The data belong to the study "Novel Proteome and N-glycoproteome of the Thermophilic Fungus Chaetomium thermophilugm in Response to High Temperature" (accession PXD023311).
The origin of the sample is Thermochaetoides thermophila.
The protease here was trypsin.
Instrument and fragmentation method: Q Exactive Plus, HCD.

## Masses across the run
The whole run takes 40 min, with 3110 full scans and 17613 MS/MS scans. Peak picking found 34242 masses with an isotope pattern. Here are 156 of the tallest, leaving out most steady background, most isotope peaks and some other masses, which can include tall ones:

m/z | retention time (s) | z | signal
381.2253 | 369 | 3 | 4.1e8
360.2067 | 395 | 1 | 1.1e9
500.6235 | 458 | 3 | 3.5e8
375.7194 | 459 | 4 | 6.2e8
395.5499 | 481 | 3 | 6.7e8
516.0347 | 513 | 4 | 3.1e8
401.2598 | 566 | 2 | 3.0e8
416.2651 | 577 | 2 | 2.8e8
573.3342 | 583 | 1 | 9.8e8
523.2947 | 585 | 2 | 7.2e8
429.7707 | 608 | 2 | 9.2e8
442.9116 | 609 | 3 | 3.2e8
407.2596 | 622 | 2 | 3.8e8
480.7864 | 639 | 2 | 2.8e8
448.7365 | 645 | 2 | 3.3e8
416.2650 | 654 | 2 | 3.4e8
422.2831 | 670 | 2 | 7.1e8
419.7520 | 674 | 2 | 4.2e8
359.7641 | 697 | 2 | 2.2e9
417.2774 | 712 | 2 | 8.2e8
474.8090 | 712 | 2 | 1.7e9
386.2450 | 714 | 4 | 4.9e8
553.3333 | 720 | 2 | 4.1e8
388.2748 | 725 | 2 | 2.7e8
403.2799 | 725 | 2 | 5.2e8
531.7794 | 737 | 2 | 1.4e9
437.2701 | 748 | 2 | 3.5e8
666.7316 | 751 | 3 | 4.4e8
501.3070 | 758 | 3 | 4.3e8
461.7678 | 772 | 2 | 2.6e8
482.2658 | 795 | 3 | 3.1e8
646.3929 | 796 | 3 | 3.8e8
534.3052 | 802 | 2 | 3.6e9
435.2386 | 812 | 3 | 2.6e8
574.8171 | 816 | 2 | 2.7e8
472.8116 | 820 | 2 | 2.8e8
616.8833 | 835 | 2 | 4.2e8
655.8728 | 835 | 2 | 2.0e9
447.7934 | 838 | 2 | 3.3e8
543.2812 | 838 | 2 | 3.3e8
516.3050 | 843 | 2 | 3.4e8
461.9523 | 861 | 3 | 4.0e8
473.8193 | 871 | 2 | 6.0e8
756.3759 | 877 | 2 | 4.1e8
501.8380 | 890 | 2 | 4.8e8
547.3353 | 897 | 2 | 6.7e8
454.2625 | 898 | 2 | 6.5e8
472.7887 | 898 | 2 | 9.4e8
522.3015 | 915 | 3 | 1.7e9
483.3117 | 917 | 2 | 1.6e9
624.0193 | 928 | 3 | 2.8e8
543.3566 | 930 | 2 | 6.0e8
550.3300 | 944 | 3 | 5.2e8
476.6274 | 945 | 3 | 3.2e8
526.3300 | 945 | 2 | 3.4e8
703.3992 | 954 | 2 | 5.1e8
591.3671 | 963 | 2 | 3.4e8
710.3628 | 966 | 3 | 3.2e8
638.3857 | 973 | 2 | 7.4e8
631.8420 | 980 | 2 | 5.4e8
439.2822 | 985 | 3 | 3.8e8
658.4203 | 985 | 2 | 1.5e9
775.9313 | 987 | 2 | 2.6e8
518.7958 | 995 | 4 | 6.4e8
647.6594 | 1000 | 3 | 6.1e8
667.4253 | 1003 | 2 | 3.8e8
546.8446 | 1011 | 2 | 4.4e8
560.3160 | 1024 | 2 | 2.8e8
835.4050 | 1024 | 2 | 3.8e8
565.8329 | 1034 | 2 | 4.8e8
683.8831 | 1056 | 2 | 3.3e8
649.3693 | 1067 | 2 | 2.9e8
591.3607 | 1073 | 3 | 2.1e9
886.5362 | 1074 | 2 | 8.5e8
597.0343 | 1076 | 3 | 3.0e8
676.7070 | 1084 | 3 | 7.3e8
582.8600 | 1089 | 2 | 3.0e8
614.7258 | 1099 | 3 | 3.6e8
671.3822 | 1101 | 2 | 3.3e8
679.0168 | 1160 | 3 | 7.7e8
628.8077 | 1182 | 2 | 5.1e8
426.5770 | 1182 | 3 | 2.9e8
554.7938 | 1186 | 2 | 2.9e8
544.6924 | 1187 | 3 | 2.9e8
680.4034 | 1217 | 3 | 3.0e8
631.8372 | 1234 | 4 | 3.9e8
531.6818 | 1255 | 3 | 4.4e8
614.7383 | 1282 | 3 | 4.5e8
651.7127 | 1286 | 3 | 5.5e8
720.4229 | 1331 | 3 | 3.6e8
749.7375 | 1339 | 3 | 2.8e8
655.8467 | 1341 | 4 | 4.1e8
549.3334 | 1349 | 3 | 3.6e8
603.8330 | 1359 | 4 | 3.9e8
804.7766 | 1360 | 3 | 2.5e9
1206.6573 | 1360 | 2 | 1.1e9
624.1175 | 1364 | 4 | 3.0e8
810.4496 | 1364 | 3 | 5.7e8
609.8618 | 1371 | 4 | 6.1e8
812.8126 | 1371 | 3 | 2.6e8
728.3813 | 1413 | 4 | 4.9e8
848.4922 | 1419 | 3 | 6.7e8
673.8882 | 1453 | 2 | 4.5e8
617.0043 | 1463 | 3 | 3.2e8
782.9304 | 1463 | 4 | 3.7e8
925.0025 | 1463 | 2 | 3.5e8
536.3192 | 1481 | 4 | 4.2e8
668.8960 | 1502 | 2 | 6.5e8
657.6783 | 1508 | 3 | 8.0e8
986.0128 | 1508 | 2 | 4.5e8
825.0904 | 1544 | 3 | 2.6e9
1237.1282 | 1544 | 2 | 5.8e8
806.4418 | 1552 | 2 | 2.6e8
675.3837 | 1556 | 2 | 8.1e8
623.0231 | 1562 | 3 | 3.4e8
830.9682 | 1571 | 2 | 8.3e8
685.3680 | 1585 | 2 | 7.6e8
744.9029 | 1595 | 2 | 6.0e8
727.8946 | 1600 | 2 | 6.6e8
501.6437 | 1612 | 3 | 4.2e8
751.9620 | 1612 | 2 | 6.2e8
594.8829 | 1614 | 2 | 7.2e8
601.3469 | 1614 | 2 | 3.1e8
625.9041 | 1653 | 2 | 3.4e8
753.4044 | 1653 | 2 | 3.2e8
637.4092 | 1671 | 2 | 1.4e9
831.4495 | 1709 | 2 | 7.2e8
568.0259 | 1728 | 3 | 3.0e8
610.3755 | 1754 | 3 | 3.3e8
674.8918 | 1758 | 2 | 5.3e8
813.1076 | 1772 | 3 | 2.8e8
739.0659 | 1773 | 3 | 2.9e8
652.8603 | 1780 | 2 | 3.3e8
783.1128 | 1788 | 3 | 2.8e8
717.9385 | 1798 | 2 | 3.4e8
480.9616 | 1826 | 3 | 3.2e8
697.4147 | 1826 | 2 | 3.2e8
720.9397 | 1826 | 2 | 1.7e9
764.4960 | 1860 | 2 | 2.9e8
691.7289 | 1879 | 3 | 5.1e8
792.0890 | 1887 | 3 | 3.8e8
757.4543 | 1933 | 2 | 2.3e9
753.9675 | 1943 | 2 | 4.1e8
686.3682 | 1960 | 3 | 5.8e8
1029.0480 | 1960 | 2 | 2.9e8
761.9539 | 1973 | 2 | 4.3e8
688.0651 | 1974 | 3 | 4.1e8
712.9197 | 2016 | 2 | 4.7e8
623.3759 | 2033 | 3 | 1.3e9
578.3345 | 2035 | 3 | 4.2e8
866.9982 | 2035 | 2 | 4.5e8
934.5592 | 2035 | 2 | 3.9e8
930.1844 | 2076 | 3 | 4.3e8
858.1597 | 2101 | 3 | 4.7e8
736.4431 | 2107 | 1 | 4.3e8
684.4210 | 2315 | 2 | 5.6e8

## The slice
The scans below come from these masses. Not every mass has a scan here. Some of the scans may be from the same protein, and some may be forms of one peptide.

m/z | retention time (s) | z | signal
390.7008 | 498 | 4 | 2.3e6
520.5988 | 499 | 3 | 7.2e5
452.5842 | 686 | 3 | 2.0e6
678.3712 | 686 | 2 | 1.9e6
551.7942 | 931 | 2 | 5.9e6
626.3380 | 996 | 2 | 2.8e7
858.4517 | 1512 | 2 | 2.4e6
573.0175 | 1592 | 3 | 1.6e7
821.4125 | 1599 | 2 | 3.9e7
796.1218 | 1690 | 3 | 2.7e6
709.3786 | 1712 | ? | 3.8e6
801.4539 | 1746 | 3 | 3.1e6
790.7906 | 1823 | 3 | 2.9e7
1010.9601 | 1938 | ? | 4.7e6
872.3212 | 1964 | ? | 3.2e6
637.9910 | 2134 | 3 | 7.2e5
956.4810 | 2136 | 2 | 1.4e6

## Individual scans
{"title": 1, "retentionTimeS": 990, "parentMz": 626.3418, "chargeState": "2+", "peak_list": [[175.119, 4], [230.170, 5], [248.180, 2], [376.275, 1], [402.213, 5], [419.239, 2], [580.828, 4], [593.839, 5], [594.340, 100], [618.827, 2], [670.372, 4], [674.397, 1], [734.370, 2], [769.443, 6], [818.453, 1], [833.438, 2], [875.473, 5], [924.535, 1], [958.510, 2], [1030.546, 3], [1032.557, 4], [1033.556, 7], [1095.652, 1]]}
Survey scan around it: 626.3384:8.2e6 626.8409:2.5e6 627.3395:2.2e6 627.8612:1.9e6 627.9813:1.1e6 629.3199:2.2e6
Best candidate: [+229.1629]-M[+15.9949]GGSGVVPFR - fairly high, 90%
From: Putative asparagine-rich protein (CTHT_0028470, G0S7Q7, Chaetomium thermophilum)
Peak identities: 594.340 precursor-CH4SO²⁺, 769.443 b7-CH4SO, 402.213 y3-NH3, 875.473 y9, 230.170 tag ion, 175.119 y1, 670.372 b6-CH4SO, 833.438 b7, 419.239 y3, 734.370 b6, 818.453 y8, 674.397 y6

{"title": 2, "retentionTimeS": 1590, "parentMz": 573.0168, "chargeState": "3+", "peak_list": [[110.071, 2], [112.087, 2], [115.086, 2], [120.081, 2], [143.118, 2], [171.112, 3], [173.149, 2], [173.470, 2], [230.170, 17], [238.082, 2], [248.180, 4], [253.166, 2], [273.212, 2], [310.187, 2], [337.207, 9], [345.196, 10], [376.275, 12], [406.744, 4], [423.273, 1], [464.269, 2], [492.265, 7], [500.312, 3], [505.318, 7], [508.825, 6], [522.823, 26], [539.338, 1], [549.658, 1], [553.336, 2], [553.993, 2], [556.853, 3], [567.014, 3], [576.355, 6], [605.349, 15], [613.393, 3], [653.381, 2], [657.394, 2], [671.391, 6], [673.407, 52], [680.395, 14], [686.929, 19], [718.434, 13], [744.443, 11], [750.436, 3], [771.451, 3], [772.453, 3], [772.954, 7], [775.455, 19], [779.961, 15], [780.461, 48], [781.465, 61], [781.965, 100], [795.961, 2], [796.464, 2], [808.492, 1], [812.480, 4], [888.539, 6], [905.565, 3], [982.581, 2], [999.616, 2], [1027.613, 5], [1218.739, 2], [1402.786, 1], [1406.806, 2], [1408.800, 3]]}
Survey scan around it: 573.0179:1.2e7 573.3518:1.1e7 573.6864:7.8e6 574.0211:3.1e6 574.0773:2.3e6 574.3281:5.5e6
Best candidate: [+229.1629]-DFLLGLRPAEK[+229.1629] - high, 99%
From: Mitochondrial thiamine pyrophosphate carrier 1 (CTHT_0045240, G0S9B6, Chaetomium thermophilum)
Peak identities: 673.407 y4, 522.823 b7²⁺, 686.929 y10²⁺, 775.455 b5, 230.170 tag ion, 605.349 b3, 718.434 b4, 376.275 y1, 345.196 b1, 337.207 y4²⁺, 492.265 b2, 505.318 y2, 576.355 y3, 888.539 b6, 671.391 b10²⁺, 1027.613 b7-NH3, 406.744 y5-NH3²⁺, 812.480 y5-NH3, 567.014 precursor-H2O³⁺, 556.853 y8²⁺, 613.393 y9²⁺, 171.112 internal-LG, 500.312 y7²⁺, 112.087 immonium R-NH3, 120.081 immonium F, 982.581 y7-NH3, 464.269 a2, 253.166 y2²⁺, 143.118 internal-LG-CO, 999.616 y7

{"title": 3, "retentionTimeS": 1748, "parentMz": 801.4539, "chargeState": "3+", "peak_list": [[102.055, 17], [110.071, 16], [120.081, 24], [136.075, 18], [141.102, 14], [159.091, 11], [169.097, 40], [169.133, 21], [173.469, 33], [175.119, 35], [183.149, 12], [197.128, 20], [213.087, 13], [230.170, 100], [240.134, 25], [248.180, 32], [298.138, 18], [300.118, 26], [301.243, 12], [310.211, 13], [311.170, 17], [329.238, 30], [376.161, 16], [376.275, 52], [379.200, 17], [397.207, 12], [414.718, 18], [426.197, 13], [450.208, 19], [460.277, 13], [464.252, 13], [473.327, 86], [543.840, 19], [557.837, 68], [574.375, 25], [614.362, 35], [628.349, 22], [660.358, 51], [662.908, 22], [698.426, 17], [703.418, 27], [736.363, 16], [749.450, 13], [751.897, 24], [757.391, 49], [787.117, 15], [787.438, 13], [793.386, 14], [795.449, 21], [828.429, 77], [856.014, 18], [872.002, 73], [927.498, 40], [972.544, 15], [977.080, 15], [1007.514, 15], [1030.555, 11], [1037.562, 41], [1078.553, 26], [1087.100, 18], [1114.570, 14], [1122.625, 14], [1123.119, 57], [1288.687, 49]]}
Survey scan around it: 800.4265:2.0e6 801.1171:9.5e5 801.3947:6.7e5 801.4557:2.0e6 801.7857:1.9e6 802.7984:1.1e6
Best candidate: [+229.1629]-VMAEPK[+229.1629]PIATLTLEGW[+31.9898]R - fairly high, 90%
From: Peptidyl-tRNA hydrolase-like protein (CTHT_0015900, G0S241, Chaetomium thermophilum)
Peak identities: 230.170 tag ion, 872.002 y13²⁺, 557.837 b6²⁺, 660.358 b4, 1288.687 y11, 1037.562 y16²⁺, 175.119 y1, 329.238 b1, 1078.553 y9, 662.908 b8²⁺, 795.449 precursor-H2O³⁺, 450.208 y3, 298.138 internal-AEP, 856.014 b12²⁺, 102.055 immonium E, 698.426 b9²⁺, 376.161 y2-NH3, 977.080 b14²⁺, 1007.514 y8, 793.386 y6, 460.277 b2, 301.243 a1, 159.091 immonium W

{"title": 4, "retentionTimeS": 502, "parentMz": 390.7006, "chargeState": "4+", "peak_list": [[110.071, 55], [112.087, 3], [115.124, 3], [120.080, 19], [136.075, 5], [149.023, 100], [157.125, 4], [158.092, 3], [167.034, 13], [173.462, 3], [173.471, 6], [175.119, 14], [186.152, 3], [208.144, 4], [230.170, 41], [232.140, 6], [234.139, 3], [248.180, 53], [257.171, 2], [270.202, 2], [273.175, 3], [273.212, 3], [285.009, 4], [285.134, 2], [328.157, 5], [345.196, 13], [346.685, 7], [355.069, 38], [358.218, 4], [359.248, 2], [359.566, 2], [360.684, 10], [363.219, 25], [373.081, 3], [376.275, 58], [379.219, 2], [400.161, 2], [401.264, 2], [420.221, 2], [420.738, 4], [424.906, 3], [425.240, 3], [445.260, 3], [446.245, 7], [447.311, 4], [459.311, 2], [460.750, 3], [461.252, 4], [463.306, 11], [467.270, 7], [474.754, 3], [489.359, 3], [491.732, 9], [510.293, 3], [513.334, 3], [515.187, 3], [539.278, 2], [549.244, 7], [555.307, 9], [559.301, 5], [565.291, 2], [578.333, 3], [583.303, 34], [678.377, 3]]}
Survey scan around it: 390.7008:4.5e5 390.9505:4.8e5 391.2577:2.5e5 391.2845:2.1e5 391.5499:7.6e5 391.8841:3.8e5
Best candidate: [+229.1629]-DTHHFDDSK[+229.1629] - fairly high, 95%
From: Ribonuclease (CTHT_0007470, G0RYQ0, Chaetomium thermophilum)
Peak identities: 376.275 y1, 110.071 immonium H, 230.170 tag ion, 583.303 b3, 120.080 immonium F, 345.196 b1, 463.306 y2, 360.684 b4²⁺, 555.307 a3, 491.732 b6²⁺, 549.244 b7²⁺, 446.245 b2, 328.157 b6³⁺, 578.333 y3, 515.187 internal-HFDD, 359.248 y1-NH3, 400.161 internal-HFD, 565.291 b3-H2O

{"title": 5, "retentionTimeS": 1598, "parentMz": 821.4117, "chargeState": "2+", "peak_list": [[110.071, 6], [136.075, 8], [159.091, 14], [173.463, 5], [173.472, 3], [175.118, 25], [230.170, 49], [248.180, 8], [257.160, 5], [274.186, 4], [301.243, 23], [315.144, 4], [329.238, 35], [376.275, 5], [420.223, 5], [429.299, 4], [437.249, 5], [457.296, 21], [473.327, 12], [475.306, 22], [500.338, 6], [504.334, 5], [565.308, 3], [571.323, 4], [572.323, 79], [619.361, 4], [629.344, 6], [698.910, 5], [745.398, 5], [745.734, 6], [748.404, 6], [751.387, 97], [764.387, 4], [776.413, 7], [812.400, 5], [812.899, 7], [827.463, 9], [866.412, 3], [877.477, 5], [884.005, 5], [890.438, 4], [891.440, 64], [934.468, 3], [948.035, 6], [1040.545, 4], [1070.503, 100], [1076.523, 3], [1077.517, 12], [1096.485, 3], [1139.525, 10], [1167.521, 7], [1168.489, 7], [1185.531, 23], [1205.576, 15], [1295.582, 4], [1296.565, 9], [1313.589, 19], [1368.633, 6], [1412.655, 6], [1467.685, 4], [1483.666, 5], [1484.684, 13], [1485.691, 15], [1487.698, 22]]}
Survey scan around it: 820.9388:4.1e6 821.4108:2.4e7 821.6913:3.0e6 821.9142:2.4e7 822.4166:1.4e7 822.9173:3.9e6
Best candidate: [+229.1629]-VQN[+0.9840]GFDWQYVR - high, 99%
From: lytic cellulose monooxygenase (C4-dehydrogenating) (CTHT_0007530, G0RYQ6, Chaetomium thermophilum)
Peak identities: 1070.503 y8, 751.387 y5, 572.323 b3, 891.440 b6, 230.170 tag ion, 329.238 b1, 175.118 y1, 301.243 a1, 1185.531 y9, 457.296 b2, 1313.589 y10, 1205.576 b8, 159.091 immonium W, 1077.517 b7, 1296.565 y10-NH3, 136.075 immonium Y, 812.899 precursor-NH3²⁺, 1167.521 y9-H2O, 776.413 b5, 1368.633 b9, 629.344 b4, 420.223 y3-NH3, 437.249 y3, 812.400 precursor-H2O²⁺, 257.160 y2-NH3, 429.299 a2, 315.144 internal-WQ, 274.186 y2, 1295.582 y10-H2O, 565.308 y4, 866.412 y6

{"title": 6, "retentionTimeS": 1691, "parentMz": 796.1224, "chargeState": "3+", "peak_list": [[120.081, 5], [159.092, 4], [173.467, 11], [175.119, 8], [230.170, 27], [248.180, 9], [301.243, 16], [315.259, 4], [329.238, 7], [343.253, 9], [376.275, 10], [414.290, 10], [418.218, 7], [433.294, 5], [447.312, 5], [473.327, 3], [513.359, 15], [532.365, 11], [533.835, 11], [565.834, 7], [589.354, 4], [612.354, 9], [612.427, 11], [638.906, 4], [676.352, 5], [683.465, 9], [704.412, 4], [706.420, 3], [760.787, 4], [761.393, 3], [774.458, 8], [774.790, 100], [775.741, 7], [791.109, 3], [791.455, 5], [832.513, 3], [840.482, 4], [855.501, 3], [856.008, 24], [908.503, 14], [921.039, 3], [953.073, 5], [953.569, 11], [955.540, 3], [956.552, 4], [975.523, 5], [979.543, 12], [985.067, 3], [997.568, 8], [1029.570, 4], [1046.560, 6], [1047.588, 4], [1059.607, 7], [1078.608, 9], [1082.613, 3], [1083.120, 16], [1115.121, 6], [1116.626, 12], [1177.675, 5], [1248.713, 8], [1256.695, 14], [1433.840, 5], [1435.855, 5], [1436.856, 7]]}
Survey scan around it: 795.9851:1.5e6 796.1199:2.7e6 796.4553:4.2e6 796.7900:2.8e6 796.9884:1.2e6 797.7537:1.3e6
Compared with scan 3, the neutral mass is about 15.99 Da lighter. Recurring here: that scan's b1 and y1. Moved by the same mass, divided by the ion's charge: that scan's y16²⁺ to 1029.570.
Best candidate: [+229.1629]-VM[+15.9949]AEPK[+229.1629]PIATLTLEGWR - high, 99%
From: Peptidyl-tRNA hydrolase-like protein (CTHT_0015900, G0S241, Chaetomium thermophilum)
Peak identities: 774.790 precursor-CH4SO³⁺, 230.170 tag ion, 856.008 y13²⁺, 301.243 a1, 1256.695 y11, 612.354 b4-CH4SO, 997.568 y16-CH4SO²⁺, 175.119 y1, 329.238 b1, 565.834 b6²⁺, 418.218 y3, 1046.560 y9, 676.352 b4, 975.523 y8, 159.092 immonium W, 1029.570 y16²⁺, 855.501 b12-NH3²⁺, 761.393 y6, 985.067 b14²⁺, 706.420 b9²⁺

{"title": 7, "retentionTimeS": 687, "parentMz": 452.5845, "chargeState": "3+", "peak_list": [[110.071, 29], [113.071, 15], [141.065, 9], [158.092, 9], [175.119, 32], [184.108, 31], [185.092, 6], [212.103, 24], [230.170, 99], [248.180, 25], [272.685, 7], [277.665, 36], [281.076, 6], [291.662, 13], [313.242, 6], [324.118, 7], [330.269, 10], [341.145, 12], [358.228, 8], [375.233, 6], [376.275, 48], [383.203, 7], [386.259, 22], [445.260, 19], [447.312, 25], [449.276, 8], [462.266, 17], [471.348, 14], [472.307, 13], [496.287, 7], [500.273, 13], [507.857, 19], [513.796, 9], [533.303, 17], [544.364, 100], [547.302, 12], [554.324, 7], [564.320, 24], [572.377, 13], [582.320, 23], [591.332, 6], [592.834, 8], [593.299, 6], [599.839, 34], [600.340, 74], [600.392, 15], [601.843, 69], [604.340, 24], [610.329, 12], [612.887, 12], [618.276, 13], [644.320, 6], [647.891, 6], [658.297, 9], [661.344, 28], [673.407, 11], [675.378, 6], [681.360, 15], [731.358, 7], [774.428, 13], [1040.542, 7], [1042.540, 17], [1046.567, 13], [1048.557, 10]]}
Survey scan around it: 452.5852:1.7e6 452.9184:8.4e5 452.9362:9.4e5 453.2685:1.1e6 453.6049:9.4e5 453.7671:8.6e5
Best candidate: [+229.1629]-QSHLNC[+57.0215]LVR - high, 99%
From: DNA replication licensing factor MCM2 (CTHT_0063200, G0SEB9, Chaetomium thermophilum)
Peak identities: 230.170 tag ion, 175.119 y1, 110.071 immonium H, 661.344 y5, 582.320 b3, 445.260 b2, 774.428 y6, 291.662 b3²⁺, 547.302 y4, 158.092 y1-NH3, 358.228 b1, 554.324 a3, 644.320 y5-NH3

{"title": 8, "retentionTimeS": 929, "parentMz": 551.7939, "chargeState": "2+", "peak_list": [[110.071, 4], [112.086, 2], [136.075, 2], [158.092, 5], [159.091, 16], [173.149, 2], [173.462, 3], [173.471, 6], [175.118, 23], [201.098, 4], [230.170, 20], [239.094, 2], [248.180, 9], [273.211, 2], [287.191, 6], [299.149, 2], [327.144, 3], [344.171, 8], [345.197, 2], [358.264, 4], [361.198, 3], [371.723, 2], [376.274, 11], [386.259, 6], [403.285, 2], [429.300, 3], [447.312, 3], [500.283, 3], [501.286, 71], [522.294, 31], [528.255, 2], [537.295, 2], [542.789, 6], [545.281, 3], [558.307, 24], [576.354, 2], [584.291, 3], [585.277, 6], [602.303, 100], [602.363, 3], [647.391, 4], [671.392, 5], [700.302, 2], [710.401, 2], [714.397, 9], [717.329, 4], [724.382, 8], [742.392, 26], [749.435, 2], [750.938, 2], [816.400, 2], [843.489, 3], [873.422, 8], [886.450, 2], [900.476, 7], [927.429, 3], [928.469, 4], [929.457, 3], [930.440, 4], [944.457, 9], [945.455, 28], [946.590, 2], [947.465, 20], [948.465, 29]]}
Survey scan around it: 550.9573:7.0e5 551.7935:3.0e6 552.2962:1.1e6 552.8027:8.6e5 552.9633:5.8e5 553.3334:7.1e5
Best candidate: [+229.1629]-GVDGPSWR - high, 99%
From: Putative mitochondrial carrier protein (CTHT_0052840, G0SDS7, Chaetomium thermophilum)
Peak identities: 602.303 y5, 501.286 b3, 742.392 b6, 558.307 b4, 175.118 y1, 230.170 tag ion, 159.091 immonium W, 714.397 a6, 344.171 y2-NH3, 724.382 b6-H2O, 900.476 a7, 386.259 b2, 542.789 precursor-H2O²⁺, 287.191 b1, 585.277 y5-NH3, 158.092 y1-NH3, 358.264 a2, 928.469 b7, 717.329 y6, 545.281 y4, 584.291 y5-H2O, 361.198 y2, 112.086 immonium R-NH3, 528.255 y4-NH3, 816.400 y7, 700.302 y6-NH3

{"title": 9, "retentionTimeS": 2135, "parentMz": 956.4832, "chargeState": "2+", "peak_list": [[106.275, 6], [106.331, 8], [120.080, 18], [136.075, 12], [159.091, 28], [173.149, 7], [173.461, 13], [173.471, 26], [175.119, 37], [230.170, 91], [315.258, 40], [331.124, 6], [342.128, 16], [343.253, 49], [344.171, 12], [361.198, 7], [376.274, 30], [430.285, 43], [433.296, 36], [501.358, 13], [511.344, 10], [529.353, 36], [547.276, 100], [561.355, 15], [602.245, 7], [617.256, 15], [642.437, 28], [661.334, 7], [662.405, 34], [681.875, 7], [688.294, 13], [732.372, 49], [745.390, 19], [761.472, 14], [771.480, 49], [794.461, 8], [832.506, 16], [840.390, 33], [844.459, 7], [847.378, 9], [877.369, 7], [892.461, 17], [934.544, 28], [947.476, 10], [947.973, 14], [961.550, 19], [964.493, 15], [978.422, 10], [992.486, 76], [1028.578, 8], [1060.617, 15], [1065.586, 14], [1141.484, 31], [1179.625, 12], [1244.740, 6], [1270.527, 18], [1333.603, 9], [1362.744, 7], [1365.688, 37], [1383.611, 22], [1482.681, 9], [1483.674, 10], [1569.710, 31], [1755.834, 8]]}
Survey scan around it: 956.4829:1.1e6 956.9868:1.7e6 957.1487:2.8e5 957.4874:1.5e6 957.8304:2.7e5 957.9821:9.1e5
Best candidate: [+229.1629]-ISVLEYMNADWWR - high, 99%
From: SH3 domain-containing protein (CTHT_0008030, G0RZY1, Chaetomium thermophilum)
Peak identities: 547.276 y3, 230.170 tag ion, 771.480 b5, 343.253 b1, 430.285 b2, 315.258 a1, 1365.688 b10, 175.119 y1, 529.353 b3, 1141.484 y8, 1569.710 y12, 159.091 immonium W, 934.544 b6, 642.437 b4, 1383.611 y10, 1270.527 y9, 1065.586 b7, 947.973 precursor-NH3²⁺, 501.358 a3, 1179.625 b8, 344.171 y2-NH3, 136.075 immonium Y, 978.422 y7, 947.476 precursor-H2O²⁺, 1483.674 y11 13C, 511.344 b3-H2O, 1482.681 y11, 847.378 y6, 361.198 y2

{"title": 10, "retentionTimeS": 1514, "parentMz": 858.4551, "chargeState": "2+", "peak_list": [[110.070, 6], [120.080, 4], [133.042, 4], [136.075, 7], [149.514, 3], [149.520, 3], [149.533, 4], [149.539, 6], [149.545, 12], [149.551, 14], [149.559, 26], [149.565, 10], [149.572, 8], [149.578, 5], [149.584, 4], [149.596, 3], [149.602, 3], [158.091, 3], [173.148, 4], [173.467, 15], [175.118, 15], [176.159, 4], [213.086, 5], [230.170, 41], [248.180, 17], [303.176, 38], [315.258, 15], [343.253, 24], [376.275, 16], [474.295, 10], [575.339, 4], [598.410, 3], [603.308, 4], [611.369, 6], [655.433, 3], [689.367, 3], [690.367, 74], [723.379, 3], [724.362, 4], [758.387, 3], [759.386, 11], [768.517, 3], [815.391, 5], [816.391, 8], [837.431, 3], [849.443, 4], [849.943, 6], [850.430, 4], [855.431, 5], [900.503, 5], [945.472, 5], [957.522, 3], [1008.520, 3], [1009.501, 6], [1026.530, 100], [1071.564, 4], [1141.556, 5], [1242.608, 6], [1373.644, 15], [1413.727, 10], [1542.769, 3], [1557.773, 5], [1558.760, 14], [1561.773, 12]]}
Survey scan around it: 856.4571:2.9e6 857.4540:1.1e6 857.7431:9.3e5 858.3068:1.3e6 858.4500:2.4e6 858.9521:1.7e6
Best candidate: [+229.1629]-IMTDPLGGGLNDGAR - fairly high, 90%
From: Putative mitochondrial carrier protein (CTHT_0052840, G0SDS7, Chaetomium thermophilum)
Peak identities: 1026.530 y11, 690.367 b4, 230.170 tag ion, 303.176 y3, 343.253 b1, 315.258 a1, 1373.644 y14, 175.118 y1, 474.295 b2, 1413.727 b12, 816.391 y9, 1242.608 y13, 849.943 precursor-NH3²⁺, 1009.501 y11-NH3, 213.086 internal-DP, 900.503 b6, 1141.556 y12, 575.339 b3, 1071.564 b9, 849.443 precursor-H2O²⁺, 158.091 y1-NH3, 1008.520 y11-H2O, 957.522 b7

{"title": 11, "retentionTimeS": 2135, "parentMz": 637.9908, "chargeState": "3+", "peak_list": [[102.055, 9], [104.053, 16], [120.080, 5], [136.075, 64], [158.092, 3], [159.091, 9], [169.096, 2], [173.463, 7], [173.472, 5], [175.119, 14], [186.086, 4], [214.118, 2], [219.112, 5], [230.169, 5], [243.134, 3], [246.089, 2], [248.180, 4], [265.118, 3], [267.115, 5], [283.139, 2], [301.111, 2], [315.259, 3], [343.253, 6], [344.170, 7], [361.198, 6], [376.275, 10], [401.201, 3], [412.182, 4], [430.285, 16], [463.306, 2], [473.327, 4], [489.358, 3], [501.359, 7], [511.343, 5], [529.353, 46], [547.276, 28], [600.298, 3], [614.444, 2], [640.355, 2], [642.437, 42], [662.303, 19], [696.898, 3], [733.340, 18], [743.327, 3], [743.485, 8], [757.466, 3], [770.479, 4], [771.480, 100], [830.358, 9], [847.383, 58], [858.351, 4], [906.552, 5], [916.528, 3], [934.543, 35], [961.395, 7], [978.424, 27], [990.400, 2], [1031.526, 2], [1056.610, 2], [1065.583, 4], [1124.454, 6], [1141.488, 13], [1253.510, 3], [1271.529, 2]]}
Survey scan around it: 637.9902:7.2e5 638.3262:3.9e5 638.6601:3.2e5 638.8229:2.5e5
Same neutral mass as scan 9, in a different charge state and at about the same time. Recurring here: scan 9's b6, b7, y1, y2, y3, y6, y7 and y8.
Best candidate: [+229.1629]-ISVLEYMNADWWR - high, 99%
From: SH3 domain-containing protein (CTHT_0008030, G0RZY1, Chaetomium thermophilum)
Peak identities: 771.480 b5, 136.075 immonium Y, 847.383 y6, 529.353 b3, 642.437 b4, 934.543 b6, 547.276 y3, 978.424 y7, 662.303 y4, 733.340 y5, 430.285 b2, 104.053 immonium M, 175.119 y1, 1141.488 y8, 159.091 immonium W, 830.358 y6-NH3, 102.055 immonium E, 743.485 a5, 501.359 a3, 961.395 y7-NH3, 344.170 y2-NH3, 361.198 y2, 343.253 b1, 1124.454 y8-NH3, 511.343 b3-H2O, 906.552 a6, 230.169 tag ion, 186.086 internal-NA, 1065.583 b7, 1253.510 y9-NH3, 916.528 b6-H2O, 158.092 y1-NH3, 243.134 internal-LE, 315.259 a1, 246.089 internal-MN, 614.444 a4, 301.111 internal-NAD

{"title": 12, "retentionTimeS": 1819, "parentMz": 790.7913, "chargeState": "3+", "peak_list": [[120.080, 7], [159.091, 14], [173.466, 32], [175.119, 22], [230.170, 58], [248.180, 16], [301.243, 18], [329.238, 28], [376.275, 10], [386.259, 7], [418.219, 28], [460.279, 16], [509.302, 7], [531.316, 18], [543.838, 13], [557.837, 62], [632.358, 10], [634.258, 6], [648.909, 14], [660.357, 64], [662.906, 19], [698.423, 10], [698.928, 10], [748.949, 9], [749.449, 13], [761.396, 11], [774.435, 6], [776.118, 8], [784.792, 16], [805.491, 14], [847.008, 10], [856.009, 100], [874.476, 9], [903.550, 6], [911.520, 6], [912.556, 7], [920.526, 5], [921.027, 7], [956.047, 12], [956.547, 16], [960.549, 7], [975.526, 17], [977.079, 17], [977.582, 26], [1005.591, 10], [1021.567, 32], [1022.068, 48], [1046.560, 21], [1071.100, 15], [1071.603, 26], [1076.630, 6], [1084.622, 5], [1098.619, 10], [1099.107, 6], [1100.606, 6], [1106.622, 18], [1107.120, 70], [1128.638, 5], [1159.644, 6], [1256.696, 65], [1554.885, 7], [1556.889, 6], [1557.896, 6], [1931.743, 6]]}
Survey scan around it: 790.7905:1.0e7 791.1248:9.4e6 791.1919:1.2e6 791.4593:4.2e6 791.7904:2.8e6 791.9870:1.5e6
Against scan 6, the neutral mass is about 15.99 Da lighter. Shared peaks include that scan's b1, y1, y3, y6, y8, y9 and y11. Moved by the same mass, divided by the ion's charge: scan 6's b4 to 660.357, b6²⁺ to 557.837, b9²⁺ to 698.423, b14²⁺ to 977.079, y16²⁺ to 1021.567.
Best candidate: [+229.1629]-VMAEPK[+229.1629]PIATLTLEGWR - high, 99%
From: Peptidyl-tRNA hydrolase-like protein (CTHT_0015900, G0S241, Chaetomium thermophilum)
Peak identities: 856.009 b12²⁺, 1256.696 y11, 660.357 b4, 557.837 b6²⁺, 230.170 tag ion, 1022.068 y16²⁺ 13C, 1021.567 y16²⁺, 329.238 b1, 418.219 y3, 977.582 b14²⁺ 13C, 175.119 y1, 1046.560 y9, 662.906 b8²⁺, 531.316 b3, 301.243 a1, 975.526 y8, 977.079 b14²⁺, 460.279 b2, 784.792 precursor-H2O³⁺, 956.547 y15²⁺ 13C, 159.091 immonium W, 805.491 b11²⁺, 749.449 b10²⁺ 13C, 956.047 y15²⁺, 761.396 y6, 632.358 a4, 1098.619 b16²⁺, 698.928 b9²⁺ 13C, 1005.591 b15²⁺, 847.008 b12-H2O²⁺, 698.423 b9²⁺, 874.476 y7, 748.949 b10²⁺, 912.556 b13²⁺, 921.027 y14²⁺ 13C, 903.550 b13-H2O²⁺, 1159.644 y10, 911.520 y14-H2O²⁺, 920.526 y14²⁺

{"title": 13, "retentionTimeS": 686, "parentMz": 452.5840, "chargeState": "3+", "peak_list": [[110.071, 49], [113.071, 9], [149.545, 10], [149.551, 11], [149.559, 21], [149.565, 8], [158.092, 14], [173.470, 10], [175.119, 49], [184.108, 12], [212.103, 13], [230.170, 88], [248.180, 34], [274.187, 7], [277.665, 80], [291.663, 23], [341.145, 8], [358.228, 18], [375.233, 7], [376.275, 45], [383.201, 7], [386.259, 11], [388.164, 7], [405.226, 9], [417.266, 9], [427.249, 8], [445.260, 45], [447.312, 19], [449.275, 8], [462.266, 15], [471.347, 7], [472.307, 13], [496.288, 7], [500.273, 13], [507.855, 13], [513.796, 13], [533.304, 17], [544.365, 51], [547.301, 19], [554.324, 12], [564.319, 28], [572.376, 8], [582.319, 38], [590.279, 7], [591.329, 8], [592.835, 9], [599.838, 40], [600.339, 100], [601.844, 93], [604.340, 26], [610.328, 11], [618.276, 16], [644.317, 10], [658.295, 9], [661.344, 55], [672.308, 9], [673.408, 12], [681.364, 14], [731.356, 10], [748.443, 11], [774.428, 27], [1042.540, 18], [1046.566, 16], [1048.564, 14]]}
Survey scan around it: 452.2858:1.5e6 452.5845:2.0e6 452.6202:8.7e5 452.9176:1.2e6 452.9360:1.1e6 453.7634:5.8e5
Same precursor as scan 7 and at about the same time. The peaks in common include that scan's b1, b2, b3, b3²⁺, y1, y4, y5 and y6.
Best candidate: [+229.1629]-QSHLNC[+57.0215]LVR - high, 99%
From: DNA replication licensing factor MCM2 (CTHT_0063200, G0SEB9, Chaetomium thermophilum)
Peak identities: 230.170 tag ion, 661.344 y5, 110.071 immonium H, 175.119 y1, 445.260 b2, 582.319 b3, 774.428 y6, 291.663 b3²⁺, 547.301 y4, 358.228 b1, 158.092 y1-NH3, 554.324 a3, 644.317 y5-NH3, 405.226 b5²⁺, 417.266 a2, 427.249 b2-H2O, 388.164 internal-LNC[+57.0215], 274.187 y2

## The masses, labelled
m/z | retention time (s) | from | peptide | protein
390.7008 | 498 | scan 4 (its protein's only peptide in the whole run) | [+229.1629]-DTHHFDDSK[+229.1629] | Ribonuclease (G0RYQ0) (rests on one peptide)
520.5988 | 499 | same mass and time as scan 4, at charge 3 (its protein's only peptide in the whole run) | [+229.1629]-DTHHFDDSK[+229.1629] | Ribonuclease (G0RYQ0) (rests on one peptide)
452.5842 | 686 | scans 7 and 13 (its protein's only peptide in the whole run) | [+229.1629]-QSHLNC[+57.0215]LVR | DNA replication licensing factor MCM2 (G0SEB9) (rests on one peptide)
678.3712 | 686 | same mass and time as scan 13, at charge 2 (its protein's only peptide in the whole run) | [+229.1629]-QSHLNC[+57.0215]LVR | DNA replication licensing factor MCM2 (G0SEB9) (rests on one peptide)
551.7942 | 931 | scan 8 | [+229.1629]-GVDGPSWR | Putative mitochondrial carrier protein (G0SDS7)
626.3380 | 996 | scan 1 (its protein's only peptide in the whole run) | [+229.1629]-M[+15.9949]GGSGVVPFR | Putative asparagine-rich protein (G0S7Q7) (rests on one peptide)
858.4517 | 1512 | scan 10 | [+229.1629]-IMTDPLGGGLNDGAR | Putative mitochondrial carrier protein (G0SDS7)
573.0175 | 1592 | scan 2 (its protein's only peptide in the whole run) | [+229.1629]-DFLLGLRPAEK[+229.1629] | Mitochondrial thiamine pyrophosphate carrier 1 (G0S9B6) (rests on one peptide)
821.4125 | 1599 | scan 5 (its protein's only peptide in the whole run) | [+229.1629]-VQN[+0.9840]GFDWQYVR | lytic cellulose monooxygenase (C4-dehydrogenating) (G0RYQ6) (rests on one peptide)
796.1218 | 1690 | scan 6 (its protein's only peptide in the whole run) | [+229.1629]-VM[+15.9949]AEPK[+229.1629]PIATLTLEGWR | Peptidyl-tRNA hydrolase-like protein (G0S241) (rests on one peptide)
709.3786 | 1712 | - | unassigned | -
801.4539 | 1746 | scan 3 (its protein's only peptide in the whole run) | [+229.1629]-VMAEPK[+229.1629]PIATLTLEGW[+31.9898]R | Peptidyl-tRNA hydrolase-like protein (G0S241) (rests on one peptide)
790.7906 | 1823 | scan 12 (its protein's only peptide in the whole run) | [+229.1629]-VMAEPK[+229.1629]PIATLTLEGWR | Peptidyl-tRNA hydrolase-like protein (G0S241) (rests on one peptide)
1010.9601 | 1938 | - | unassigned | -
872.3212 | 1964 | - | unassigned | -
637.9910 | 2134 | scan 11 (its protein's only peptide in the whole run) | [+229.1629]-ISVLEYMNADWWR | SH3 domain-containing protein (G0RZY1) (rests on one peptide)
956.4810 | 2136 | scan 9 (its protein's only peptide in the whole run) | [+229.1629]-ISVLEYMNADWWR | SH3 domain-containing protein (G0RZY1) (rests on one peptide)

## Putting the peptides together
- Scans 8 and 10: 2 peptides of Putative mitochondrial carrier protein (CTHT_0052840, G0SDS7, Chaetomium thermophilum). These scans cover residues 187-194 and 493-507 of its 559 residues.